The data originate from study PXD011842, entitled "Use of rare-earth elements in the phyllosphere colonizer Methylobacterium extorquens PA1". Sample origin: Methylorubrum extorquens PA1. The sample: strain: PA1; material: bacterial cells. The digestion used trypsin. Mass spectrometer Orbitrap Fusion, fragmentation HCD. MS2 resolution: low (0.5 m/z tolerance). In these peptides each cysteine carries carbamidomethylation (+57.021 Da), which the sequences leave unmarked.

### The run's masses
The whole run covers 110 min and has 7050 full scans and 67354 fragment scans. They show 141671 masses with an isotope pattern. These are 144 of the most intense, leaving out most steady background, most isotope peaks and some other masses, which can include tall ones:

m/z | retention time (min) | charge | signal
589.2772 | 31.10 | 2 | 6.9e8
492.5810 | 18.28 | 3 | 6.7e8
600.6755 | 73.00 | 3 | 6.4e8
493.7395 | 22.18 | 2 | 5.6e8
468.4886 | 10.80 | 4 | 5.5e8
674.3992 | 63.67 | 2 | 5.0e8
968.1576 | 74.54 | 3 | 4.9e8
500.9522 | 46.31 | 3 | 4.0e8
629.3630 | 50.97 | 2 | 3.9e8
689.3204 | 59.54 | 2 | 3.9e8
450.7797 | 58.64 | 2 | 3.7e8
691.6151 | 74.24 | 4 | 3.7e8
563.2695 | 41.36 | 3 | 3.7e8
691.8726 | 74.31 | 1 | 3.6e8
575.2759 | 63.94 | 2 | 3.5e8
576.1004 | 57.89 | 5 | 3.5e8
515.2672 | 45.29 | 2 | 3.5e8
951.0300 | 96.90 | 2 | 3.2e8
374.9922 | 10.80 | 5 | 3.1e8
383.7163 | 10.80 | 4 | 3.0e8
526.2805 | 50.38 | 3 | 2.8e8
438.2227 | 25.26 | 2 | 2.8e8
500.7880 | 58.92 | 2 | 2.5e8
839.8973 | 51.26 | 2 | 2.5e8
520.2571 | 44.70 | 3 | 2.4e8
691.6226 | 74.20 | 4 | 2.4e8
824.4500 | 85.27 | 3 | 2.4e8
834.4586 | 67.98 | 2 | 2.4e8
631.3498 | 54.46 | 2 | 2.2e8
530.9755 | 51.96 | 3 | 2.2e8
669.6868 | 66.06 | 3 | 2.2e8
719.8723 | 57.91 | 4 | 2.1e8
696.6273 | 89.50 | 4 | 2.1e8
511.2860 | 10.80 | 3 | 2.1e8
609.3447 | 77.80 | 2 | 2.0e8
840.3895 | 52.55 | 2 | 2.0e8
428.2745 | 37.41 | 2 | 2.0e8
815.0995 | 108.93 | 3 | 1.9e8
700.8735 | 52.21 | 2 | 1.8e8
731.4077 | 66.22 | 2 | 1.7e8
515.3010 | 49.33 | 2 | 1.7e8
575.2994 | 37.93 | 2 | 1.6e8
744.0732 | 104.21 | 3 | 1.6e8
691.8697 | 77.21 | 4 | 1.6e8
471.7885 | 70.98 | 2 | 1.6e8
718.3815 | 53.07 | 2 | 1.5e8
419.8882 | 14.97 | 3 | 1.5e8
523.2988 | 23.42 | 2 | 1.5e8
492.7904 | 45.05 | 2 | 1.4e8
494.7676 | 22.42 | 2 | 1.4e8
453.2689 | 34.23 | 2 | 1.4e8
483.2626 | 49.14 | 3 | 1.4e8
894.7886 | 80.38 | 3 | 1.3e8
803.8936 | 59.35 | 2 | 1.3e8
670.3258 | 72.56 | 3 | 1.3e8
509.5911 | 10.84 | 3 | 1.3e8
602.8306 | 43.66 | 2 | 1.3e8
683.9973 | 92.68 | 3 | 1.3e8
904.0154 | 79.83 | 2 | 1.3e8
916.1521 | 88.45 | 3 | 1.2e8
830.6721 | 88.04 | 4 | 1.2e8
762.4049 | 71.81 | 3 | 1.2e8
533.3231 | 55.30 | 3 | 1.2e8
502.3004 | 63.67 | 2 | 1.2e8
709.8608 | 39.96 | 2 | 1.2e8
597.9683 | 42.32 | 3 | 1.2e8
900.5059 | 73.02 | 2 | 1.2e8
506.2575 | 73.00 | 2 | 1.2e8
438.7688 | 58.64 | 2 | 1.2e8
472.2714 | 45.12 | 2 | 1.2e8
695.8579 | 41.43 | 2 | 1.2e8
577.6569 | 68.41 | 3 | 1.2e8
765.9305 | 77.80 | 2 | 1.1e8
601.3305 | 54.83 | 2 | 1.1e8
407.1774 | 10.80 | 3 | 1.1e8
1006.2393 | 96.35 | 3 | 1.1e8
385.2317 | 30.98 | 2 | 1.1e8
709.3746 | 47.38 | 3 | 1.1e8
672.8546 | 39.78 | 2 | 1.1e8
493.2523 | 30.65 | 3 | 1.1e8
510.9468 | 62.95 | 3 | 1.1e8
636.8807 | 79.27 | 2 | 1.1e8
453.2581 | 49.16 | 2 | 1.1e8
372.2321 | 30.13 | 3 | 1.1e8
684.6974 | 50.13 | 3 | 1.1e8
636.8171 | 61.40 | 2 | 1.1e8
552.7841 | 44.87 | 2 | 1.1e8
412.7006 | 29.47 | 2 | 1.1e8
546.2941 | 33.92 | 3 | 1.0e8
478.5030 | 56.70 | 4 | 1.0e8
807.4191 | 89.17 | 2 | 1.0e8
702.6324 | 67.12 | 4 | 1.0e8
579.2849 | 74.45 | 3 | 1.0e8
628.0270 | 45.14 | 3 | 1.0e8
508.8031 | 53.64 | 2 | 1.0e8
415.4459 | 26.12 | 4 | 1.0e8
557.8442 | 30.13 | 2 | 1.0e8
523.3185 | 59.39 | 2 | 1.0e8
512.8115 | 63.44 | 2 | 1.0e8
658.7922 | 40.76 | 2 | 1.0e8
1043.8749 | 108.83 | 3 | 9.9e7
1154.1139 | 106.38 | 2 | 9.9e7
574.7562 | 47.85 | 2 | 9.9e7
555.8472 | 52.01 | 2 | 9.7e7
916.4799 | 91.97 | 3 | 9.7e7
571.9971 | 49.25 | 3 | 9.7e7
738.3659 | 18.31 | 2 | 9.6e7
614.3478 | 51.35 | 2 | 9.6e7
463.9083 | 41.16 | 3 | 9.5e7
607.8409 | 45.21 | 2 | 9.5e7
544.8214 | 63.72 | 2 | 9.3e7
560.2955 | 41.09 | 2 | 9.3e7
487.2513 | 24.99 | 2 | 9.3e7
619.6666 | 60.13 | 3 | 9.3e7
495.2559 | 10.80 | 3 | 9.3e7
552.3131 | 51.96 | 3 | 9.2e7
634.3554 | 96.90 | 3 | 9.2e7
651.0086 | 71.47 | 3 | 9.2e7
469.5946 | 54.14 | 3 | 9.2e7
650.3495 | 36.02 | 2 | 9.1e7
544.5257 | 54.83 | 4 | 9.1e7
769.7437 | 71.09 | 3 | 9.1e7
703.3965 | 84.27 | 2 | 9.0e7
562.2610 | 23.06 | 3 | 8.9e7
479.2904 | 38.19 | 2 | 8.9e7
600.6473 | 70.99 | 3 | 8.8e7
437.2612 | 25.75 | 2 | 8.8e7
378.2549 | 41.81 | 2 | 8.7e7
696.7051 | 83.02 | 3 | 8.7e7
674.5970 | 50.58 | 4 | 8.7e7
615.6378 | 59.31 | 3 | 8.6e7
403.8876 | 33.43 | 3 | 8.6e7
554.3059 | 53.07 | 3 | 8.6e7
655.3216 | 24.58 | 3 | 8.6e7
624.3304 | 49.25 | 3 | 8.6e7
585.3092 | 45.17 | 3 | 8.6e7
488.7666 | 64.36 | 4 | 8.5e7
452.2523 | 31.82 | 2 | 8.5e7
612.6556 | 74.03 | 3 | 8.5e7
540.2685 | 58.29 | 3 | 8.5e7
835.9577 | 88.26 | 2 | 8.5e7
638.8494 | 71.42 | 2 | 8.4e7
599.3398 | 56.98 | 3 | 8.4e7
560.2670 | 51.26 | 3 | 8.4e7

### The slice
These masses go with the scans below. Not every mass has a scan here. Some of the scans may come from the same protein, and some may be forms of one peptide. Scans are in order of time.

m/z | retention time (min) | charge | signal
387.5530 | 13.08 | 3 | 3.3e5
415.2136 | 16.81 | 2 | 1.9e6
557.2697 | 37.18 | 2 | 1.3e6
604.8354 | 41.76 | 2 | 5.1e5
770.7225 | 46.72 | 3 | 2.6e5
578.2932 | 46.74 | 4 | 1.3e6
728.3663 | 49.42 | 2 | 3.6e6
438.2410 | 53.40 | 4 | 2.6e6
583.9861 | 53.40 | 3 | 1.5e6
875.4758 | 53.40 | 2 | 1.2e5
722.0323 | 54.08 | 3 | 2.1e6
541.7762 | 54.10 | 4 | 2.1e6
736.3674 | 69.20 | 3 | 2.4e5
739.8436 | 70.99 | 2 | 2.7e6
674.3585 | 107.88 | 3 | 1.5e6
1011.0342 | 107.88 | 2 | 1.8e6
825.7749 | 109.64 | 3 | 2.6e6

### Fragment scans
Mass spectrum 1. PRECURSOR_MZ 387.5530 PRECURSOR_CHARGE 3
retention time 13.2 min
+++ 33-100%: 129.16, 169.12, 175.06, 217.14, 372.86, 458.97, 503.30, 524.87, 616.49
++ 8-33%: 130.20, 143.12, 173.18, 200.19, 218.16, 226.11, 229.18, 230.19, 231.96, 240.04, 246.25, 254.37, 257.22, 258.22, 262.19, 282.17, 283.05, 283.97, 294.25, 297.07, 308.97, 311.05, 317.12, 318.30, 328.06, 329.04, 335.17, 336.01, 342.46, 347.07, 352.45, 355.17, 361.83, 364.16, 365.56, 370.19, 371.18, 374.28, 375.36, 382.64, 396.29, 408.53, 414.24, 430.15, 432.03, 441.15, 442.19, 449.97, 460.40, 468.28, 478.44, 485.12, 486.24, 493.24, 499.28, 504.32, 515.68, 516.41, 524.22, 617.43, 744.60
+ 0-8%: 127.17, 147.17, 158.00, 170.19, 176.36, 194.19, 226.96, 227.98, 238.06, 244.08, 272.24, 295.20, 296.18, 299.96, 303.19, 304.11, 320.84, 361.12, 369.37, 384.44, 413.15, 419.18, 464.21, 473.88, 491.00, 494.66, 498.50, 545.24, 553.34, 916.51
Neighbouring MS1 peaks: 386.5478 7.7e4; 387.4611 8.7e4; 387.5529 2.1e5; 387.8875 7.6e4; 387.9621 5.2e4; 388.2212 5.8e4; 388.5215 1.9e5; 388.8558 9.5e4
Ranking:
1. IMGDKIEAKR (secure)
Peak labels:
* 458.97 = y8++
* 503.30 = y4
* 616.49 = y5
* 175.06 = y1
* 372.86 = y6++
* 217.14 = a2
* 524.22 = y9++
* 374.28 = y3
* 504.32 = y4 M+1
* 430.15 = b8++ or y7++
* 617.43 = y5 M+1
* 744.60 = y6
* 308.97 = y5++
* 303.19 = y2
* 545.24 = b5
* 916.51 = y8

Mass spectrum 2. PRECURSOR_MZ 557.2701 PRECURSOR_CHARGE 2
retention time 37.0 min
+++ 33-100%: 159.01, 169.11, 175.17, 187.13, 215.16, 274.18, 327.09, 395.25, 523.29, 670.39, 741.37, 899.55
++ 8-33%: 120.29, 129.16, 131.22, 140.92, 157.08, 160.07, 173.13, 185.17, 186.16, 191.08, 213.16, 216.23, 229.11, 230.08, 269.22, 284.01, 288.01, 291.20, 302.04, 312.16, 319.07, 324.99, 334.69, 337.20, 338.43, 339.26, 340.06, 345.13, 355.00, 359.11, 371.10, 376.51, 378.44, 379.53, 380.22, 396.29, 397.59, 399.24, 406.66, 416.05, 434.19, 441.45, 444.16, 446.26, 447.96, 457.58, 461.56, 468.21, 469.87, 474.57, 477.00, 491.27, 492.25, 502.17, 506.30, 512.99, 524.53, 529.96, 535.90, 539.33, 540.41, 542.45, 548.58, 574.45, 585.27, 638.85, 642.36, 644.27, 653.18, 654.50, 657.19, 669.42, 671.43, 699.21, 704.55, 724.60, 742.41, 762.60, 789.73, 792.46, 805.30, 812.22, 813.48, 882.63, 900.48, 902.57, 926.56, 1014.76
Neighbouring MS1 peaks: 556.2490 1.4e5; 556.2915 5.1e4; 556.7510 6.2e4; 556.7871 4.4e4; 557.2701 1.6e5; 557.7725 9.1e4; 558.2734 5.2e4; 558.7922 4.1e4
Ranking:
1. VDSAAFQGYR (secure)
Peak labels:
* 670.39 = y5
* 741.37 = y6
* 215.16 = b2
* 899.55 = y8
* 187.13 = a2
* 175.17 = y1
* 523.29 = y4
* 395.25 = y3
* 274.18 = a3
* 900.48 = y8 M+1
* 671.43 = y5 M+1
* 444.16 = b5
* 742.41 = y6 M+1
* 506.30 = y4-NH3
* 396.29 = y3 M+1
* 548.58 = prec-H2O++

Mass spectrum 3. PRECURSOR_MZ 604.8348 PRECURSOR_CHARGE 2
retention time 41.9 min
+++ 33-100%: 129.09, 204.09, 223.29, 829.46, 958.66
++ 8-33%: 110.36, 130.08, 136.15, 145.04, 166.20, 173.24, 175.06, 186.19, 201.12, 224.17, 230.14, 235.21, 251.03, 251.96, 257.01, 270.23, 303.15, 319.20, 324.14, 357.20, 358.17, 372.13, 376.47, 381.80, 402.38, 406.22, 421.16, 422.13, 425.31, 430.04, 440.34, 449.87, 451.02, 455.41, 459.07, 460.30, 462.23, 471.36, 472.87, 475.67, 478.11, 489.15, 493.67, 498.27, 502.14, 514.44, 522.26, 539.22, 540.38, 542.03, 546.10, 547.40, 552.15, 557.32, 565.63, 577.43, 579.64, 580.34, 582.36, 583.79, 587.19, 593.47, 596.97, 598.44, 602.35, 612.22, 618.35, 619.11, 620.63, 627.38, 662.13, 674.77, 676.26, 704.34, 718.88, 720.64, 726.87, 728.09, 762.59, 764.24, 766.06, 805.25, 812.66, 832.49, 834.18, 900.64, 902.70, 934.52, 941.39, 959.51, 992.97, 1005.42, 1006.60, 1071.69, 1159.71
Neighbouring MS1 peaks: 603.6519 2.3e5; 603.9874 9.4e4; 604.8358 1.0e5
Ranking:
1. HIEVQILGDGK (secure)
Peak labels:
* 958.66 = y9
* 223.29 = a2
* 204.09 = y2
* 129.09 = y1-H2O
* 829.46 = y8
* 959.51 = y9 M+1
* 251.03 = b2
* 489.15 = y5
* 319.20 = y3
* 1071.69 = y10
* 602.35 = y6
* 1005.42 = b9

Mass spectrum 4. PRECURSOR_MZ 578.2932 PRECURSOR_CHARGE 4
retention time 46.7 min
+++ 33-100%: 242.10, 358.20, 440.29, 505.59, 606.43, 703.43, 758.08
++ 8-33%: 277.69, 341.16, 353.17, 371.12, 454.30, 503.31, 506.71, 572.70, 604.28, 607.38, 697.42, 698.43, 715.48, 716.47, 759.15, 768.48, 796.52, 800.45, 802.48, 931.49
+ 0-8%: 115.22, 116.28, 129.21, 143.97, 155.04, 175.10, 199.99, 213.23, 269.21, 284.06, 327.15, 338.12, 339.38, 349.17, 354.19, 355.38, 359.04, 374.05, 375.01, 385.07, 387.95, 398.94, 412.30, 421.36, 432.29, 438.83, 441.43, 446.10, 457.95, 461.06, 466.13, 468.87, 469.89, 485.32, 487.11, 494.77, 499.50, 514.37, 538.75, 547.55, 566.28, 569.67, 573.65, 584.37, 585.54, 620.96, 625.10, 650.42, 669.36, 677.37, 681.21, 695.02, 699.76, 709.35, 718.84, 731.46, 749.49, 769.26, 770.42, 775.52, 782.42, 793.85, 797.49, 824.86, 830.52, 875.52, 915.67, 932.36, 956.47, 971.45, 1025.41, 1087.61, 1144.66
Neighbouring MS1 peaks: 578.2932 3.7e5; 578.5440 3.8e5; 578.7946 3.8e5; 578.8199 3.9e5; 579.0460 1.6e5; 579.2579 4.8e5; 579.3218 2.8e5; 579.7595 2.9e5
Ranking:
1. RLGIPCVPGSEGGVTDPDEAKR (secure)
Peak labels:
* 758.08 = y15++
* 505.59 = y15+++
* 358.20 = y6++
* 440.29 = b4
* 242.10 = a2
* 715.48 = y6
* 697.42 = b6
* 768.48 = a7
* 796.52 = b7
* 931.49 = y8
* 716.47 = y6 M+1
* 503.31 = y4
* 454.30 = y13+++
* 572.70 = y11++
* 129.21 = a1
* 932.36 = y8 M+1
* 441.43 = b4 M+1
* 327.15 = b3
* 175.10 = y1
* 1144.66 = y11
* 709.35 = y14++
* 830.52 = y7
* 797.49 = b7 M+1
* 485.32 = y4-H2O
* 875.52 = b8-H2O
* 1087.61 = y10

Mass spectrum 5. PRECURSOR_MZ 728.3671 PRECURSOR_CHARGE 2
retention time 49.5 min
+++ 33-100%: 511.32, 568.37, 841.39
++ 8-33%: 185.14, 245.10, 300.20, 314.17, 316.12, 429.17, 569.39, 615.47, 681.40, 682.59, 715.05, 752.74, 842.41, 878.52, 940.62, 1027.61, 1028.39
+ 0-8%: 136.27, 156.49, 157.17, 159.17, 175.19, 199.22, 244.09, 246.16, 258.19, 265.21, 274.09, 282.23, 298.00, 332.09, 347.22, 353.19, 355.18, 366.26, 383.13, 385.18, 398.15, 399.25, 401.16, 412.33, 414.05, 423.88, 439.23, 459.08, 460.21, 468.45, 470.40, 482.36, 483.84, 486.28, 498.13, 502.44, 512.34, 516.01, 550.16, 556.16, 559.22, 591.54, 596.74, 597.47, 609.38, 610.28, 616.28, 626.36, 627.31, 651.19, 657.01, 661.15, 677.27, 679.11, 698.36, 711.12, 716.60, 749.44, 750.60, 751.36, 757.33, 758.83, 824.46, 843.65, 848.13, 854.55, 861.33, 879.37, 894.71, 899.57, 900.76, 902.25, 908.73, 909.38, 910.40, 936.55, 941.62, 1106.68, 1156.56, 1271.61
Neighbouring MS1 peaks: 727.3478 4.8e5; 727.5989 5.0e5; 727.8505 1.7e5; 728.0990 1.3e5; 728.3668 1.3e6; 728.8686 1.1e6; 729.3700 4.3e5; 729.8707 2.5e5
Ranking:
1. LADESVCIGPPAAR (secure)
Peak labels:
* 568.37 = y6
* 841.39 = y8
* 511.32 = y5
* 940.62 = y9
* 681.40 = y7
* 1027.61 = y10
* 300.20 = b3
* 569.39 = y6 M+1
* 185.14 = b2
* 842.41 = y8 M+1
* 682.59 = y7 M+1
* 429.17 = b4
* 615.47 = b6
* 512.34 = y5 M+1
* 941.62 = y9 M+1
* 282.23 = b3-H2O
* 1271.61 = y12
* 246.16 = y2
* 175.19 = y1
* 1156.56 = y11
* 401.16 = a4
* 824.46 = y8-NH3
* 757.33 = b7-H2O
* 616.28 = b6 M+1

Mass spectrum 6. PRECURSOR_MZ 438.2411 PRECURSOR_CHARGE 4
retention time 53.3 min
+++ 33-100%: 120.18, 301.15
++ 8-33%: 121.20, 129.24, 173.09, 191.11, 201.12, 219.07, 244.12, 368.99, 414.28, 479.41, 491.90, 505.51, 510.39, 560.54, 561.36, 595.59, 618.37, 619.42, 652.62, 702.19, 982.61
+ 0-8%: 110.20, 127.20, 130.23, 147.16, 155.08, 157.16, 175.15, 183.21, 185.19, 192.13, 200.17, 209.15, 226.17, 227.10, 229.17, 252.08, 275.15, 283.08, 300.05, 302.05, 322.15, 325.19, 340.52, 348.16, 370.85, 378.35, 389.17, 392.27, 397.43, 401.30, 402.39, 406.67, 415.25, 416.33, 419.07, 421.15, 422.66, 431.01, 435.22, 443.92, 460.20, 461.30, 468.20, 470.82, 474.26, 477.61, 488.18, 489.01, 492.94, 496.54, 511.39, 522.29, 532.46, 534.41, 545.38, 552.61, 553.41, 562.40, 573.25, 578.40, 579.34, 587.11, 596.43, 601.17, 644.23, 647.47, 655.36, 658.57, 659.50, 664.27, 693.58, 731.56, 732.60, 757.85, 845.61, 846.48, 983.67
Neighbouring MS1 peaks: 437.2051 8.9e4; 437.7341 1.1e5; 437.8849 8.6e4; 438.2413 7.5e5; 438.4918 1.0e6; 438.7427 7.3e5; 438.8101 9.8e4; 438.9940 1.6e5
Ranking:
1. FAEVLAHHNIGFIGPK (secure)
Peak labels:
* 120.18 = F immonium
* 301.15 = y3
* 618.37 = y6
* 201.12 = b2-H2O
* 702.19 = y13++
* 191.11 = a2
* 510.39 = b9++
* 595.59 = b11++ or y11++
* 491.90 = y9++
* 414.28 = y4
* 560.54 = y10++
* 652.62 = y12++
* 219.07 = b2
* 244.12 = y2
* 619.42 = y6 M+1
* 982.61 = y9
* 561.36 = y5
* 348.16 = b3
* 983.67 = y9 M+1
* 415.25 = y4 M+1
* 147.16 = y1
* 226.17 = y2-H2O
* 562.40 = y5 M+1

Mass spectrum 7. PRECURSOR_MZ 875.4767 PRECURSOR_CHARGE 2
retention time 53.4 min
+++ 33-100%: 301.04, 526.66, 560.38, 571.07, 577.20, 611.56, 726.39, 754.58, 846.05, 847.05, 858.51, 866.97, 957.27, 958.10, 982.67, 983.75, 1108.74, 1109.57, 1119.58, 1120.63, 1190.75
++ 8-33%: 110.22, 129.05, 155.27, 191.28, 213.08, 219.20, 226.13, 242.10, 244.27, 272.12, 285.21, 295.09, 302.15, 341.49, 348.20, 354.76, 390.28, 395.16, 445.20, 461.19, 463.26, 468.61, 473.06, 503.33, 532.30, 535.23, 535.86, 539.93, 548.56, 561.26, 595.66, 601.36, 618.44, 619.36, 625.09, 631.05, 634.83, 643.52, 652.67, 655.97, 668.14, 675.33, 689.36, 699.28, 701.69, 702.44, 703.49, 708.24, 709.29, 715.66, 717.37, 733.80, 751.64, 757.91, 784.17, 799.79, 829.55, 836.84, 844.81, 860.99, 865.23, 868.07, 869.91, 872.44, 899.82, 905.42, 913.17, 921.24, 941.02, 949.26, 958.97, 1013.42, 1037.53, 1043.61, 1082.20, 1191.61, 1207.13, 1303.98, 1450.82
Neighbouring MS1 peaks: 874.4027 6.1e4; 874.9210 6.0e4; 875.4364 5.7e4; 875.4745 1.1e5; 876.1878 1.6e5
The same neutral mass as scan 6, at another charge and at about the same time. Shared peaks include scan 6's b2, b3, y2, y3, y6, y9 and y12++.
Ranking:
1. FAEVLAHHNIGFIGPK (secure)
Peak labels:
* 560.38 = b5
* 1190.75 = y11
* 982.67 = y9
* 301.04 = y3
* 1119.58 = y10
* 983.75 = y9 M+1
* 652.67 = y12++
* 348.20 = b3
* 244.27 = y2
* 219.20 = b2
* 532.30 = a5
* 1191.61 = y11 M+1
* 129.05 = y1-H2O
* 226.13 = y2-H2O
* 601.36 = y6-NH3
* 191.28 = a2
* 905.42 = b8
* 110.22 = H immonium
* 618.44 = y6

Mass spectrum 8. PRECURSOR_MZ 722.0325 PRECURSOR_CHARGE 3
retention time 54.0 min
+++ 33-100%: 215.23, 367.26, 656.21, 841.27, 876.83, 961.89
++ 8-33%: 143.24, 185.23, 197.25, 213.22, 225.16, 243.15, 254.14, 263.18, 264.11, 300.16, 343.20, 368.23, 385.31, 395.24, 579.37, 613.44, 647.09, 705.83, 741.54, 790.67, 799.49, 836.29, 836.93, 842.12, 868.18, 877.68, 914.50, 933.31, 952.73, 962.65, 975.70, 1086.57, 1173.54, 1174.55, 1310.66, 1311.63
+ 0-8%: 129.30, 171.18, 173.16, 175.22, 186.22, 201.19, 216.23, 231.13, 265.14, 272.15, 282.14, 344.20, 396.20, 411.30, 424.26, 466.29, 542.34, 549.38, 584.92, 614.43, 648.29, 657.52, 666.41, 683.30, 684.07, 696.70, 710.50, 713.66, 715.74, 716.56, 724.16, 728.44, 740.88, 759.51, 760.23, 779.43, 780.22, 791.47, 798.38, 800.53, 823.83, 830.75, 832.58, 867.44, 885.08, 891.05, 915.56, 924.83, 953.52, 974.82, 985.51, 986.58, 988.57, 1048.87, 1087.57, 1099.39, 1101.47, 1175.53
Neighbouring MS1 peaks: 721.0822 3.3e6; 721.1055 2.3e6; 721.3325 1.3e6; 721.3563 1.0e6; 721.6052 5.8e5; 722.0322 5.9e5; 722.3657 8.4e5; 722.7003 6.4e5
Ranking:
1. ELGIATVAVHSTADADAMHVR (secure)
Peak labels:
* 876.83 = y17++
* 961.89 = y19++
* 215.23 = a2
* 841.27 = y16++
* 656.21 = y12++
* 225.16 = b2-H2O
* 1173.54 = y11
* 613.44 = y5
* 300.16 = b3
* 705.83 = y13++
* 790.67 = y15++
* 395.24 = b4-H2O
* 1174.55 = y11 M+1
* 1310.66 = y12
* 1311.63 = y12 M+1
* 799.49 = y7
* 952.73 = y19-H2O++
* 243.15 = b2
* 1086.57 = y10
* 385.31 = a4
* 914.50 = y8
* 933.31 = y18++
* 740.88 = y14++
* 985.51 = y9
* 614.43 = y5 M+1
* 466.29 = b5-H2O
* 175.22 = y1
* 1087.57 = y10 M+1
* 800.53 = y7 M+1
* 915.56 = y8 M+1
* 411.30 = y3
* 396.20 = b4-H2O M+1
* 728.44 = y6
* 666.41 = b7-H2O
* 282.14 = b3-H2O
* 542.34 = y4

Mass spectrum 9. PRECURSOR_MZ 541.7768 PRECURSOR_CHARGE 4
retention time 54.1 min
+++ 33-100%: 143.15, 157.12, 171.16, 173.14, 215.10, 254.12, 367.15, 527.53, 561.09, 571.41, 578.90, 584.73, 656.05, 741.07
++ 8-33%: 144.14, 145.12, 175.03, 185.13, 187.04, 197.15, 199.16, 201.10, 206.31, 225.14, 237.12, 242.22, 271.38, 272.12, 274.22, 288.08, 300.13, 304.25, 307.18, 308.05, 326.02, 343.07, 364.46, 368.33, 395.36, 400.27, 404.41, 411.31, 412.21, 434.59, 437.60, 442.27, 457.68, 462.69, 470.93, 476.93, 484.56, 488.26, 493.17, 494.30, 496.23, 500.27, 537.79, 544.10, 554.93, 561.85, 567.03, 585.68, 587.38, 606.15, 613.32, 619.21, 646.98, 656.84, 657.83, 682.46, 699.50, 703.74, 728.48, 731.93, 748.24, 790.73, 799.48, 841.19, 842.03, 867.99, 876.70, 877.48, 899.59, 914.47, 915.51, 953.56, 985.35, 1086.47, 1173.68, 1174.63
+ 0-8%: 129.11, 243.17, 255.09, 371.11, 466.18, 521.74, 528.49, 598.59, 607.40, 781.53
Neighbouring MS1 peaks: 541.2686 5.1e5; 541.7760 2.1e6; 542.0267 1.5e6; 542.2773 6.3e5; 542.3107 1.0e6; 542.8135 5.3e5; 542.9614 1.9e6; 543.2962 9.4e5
Same neutral mass as scan 8, at another charge and at about the same time. Shared peaks include scan 8's y9, y10, y11, y12++, y14++, y15++, y16++ and y17++.
Ranking:
1. ELGIATVAVHSTADADAMHVR (secure)
Peak labels:
* 656.05 = y12++
* 741.07 = y14++
* 215.10 = a2
* 584.73 = y17+++
* 561.09 = y16+++
* 527.53 = y15+++
* 157.12 = y1-H2O
* 790.73 = y15++
* 225.14 = b2-H2O
* 411.31 = y3
* 876.70 = y17++
* 587.38 = y11++
* 728.48 = y6
* 1173.68 = y11
* 613.32 = y5
* 1174.63 = y11 M+1
* 175.03 = y1
* 274.22 = y2
* 985.35 = y9
* 914.47 = y8
* 799.48 = y7
* 544.10 = y10++
* 841.19 = y16++
* 1086.47 = y10
* 206.31 = y3++
* 496.23 = b10++
* 300.13 = b3
* 466.18 = b5-H2O

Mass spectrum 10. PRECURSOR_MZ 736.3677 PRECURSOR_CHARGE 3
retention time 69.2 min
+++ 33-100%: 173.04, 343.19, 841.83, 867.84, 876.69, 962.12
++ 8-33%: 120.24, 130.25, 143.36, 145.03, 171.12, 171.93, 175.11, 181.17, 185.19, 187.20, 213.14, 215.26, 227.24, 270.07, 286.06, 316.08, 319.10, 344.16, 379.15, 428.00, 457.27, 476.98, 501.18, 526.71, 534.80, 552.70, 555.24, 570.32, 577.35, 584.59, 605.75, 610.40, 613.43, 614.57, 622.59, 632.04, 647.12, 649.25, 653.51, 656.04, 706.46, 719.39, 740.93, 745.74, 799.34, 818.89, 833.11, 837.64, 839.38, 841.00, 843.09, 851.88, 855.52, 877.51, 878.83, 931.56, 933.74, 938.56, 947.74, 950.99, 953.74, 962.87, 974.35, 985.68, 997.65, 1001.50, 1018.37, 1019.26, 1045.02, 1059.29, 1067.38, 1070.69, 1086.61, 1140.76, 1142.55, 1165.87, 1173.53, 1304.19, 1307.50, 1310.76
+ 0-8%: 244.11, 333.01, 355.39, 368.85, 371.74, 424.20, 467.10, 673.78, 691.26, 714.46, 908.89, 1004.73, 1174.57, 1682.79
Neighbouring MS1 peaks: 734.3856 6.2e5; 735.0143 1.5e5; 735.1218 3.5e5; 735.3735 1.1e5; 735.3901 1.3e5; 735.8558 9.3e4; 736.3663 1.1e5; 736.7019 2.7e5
Compared with scan 9, the neutral mass is about 43.00 Da heavier. Recurring here: scan 9's y1, y5, y7, y10, y11, y12++, y16++ and y17++. Shifted by that mass: scan 9's b3 to 343.19.
Ranking:
1. (carb)-ELGIATVAVHSTADADAMHVR (probable)
Peak labels:
* 876.69 = y17++
* 343.19 = b3
* 867.84 = y17-H2O++ or y17-NH3++
* 173.04 = b1
* 286.06 = b2
* 1018.37 = y20++
* 841.00 = y16++
* 656.04 = y12++
* 1086.61 = y10
* 1310.76 = y12
* 175.11 = y1
* 145.03 = a1
* 1173.53 = y11
* 610.40 = b6-H2O
* 622.59 = y18+++
* 613.43 = y5
* 799.34 = y7
* 1174.57 = y11 M+1

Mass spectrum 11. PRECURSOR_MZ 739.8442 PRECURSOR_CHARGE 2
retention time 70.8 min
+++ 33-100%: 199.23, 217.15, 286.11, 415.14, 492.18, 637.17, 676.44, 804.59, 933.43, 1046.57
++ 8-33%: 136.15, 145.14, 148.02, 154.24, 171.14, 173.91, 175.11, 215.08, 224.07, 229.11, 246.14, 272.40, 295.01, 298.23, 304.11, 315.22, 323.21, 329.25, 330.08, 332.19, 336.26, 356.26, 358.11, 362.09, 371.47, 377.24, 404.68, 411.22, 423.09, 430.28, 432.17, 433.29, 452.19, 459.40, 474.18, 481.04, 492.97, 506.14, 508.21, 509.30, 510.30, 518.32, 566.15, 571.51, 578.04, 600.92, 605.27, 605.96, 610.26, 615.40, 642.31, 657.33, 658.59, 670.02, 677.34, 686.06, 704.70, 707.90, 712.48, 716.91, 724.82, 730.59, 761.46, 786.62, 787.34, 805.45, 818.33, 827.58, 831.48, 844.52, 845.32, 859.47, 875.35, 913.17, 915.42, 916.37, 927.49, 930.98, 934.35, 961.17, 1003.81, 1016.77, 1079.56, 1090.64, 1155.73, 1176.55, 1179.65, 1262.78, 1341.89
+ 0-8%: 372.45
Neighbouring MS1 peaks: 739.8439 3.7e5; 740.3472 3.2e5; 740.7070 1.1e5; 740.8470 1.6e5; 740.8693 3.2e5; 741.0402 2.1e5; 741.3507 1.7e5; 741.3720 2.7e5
Ranking:
1. SESELEQALDMAR (secure)
Peak labels:
* 933.43 = y8
* 217.15 = b2
* 1046.57 = y9
* 492.18 = y4
* 676.44 = y6
* 415.14 = b4-H2O
* 804.59 = y7
* 286.11 = b3-H2O
* 199.23 = b2-H2O
* 377.24 = y3
* 934.35 = y8 M+1
* 605.27 = y5
* 657.33 = b6-H2O
* 304.11 = b3
* 518.32 = a5
* 677.34 = y6 M+1
* 1262.78 = y11
* 175.11 = y1
* 246.14 = y2

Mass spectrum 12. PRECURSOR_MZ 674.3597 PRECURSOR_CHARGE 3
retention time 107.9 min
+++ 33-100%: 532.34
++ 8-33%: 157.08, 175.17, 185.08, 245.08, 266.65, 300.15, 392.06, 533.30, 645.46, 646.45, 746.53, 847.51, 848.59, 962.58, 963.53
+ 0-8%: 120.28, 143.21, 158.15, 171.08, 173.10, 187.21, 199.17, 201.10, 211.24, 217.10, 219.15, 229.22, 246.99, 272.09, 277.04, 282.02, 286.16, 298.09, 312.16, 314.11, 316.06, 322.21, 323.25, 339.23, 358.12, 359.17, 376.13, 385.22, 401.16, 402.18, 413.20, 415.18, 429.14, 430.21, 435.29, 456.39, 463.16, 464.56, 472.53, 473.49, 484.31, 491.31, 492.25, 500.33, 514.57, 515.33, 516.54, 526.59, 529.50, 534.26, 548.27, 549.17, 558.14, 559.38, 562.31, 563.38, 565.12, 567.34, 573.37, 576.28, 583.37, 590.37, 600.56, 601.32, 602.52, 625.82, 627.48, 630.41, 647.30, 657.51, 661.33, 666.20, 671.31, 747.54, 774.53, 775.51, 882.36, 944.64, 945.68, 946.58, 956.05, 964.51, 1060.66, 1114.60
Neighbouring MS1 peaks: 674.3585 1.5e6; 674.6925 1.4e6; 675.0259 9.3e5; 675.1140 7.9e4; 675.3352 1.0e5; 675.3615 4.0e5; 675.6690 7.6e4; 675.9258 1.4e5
Ranking:
1. ALDEFVVDGIDTTLPLFR (secure)
Peak labels:
* 532.34 = y4
* 533.30 = y4 M+1
* 645.46 = y5
* 962.58 = y8
* 157.08 = a2 or y1-H2O
* 266.65 = y4++
* 746.53 = y6
* 300.15 = b3
* 963.53 = y8 M+1
* 847.51 = y7
* 646.45 = y5 M+1
* 175.17 = y1
* 185.08 = b2
* 747.54 = y6 M+1
* 515.33 = y4-NH3
* 576.28 = b5
* 946.58 = b9
* 429.14 = b4
* 435.29 = y3
* 322.21 = y2
* 774.53 = b7

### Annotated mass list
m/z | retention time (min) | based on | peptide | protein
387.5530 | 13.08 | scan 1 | IMGDKIEAKR | accC
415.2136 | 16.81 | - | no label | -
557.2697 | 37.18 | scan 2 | VDSAAFQGYR | accC
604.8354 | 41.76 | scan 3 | HIEVQILGDGK | accC
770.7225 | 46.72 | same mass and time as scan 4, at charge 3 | RLGIPCVPGSEGGVTDPDEAKR | accC
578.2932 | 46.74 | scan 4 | RLGIPCVPGSEGGVTDPDEAKR | accC
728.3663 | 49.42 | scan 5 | LADESVCIGPPAAR | accC
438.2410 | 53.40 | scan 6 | FAEVLAHHNIGFIGPK | accC
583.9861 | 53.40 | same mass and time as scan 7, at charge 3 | FAEVLAHHNIGFIGPK | accC
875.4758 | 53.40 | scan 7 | FAEVLAHHNIGFIGPK | accC
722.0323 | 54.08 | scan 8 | ELGIATVAVHSTADADAMHVR | accC
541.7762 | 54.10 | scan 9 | ELGIATVAVHSTADADAMHVR | accC
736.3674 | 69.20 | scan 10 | (carb)-ELGIATVAVHSTADADAMHVR | accC
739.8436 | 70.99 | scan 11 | SESELEQALDMAR | accC
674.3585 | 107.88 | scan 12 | ALDEFVVDGIDTTLPLFR | accC
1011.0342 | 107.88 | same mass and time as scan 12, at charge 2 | ALDEFVVDGIDTTLPLFR | accC
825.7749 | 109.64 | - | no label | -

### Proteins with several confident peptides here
- Scans 1, 2, 3, 4, 5, 6, 7, 8, 9, 10, 11 and 12: 9 peptides of Biotin carboxylase (accC, A0A1S1P342, Methylorubrum extorquens). These scans cover residues 23-57, 91-106, 112-121, 125-146, 173-185, 208-218, 366-375 and 404-421 of its 455 residues.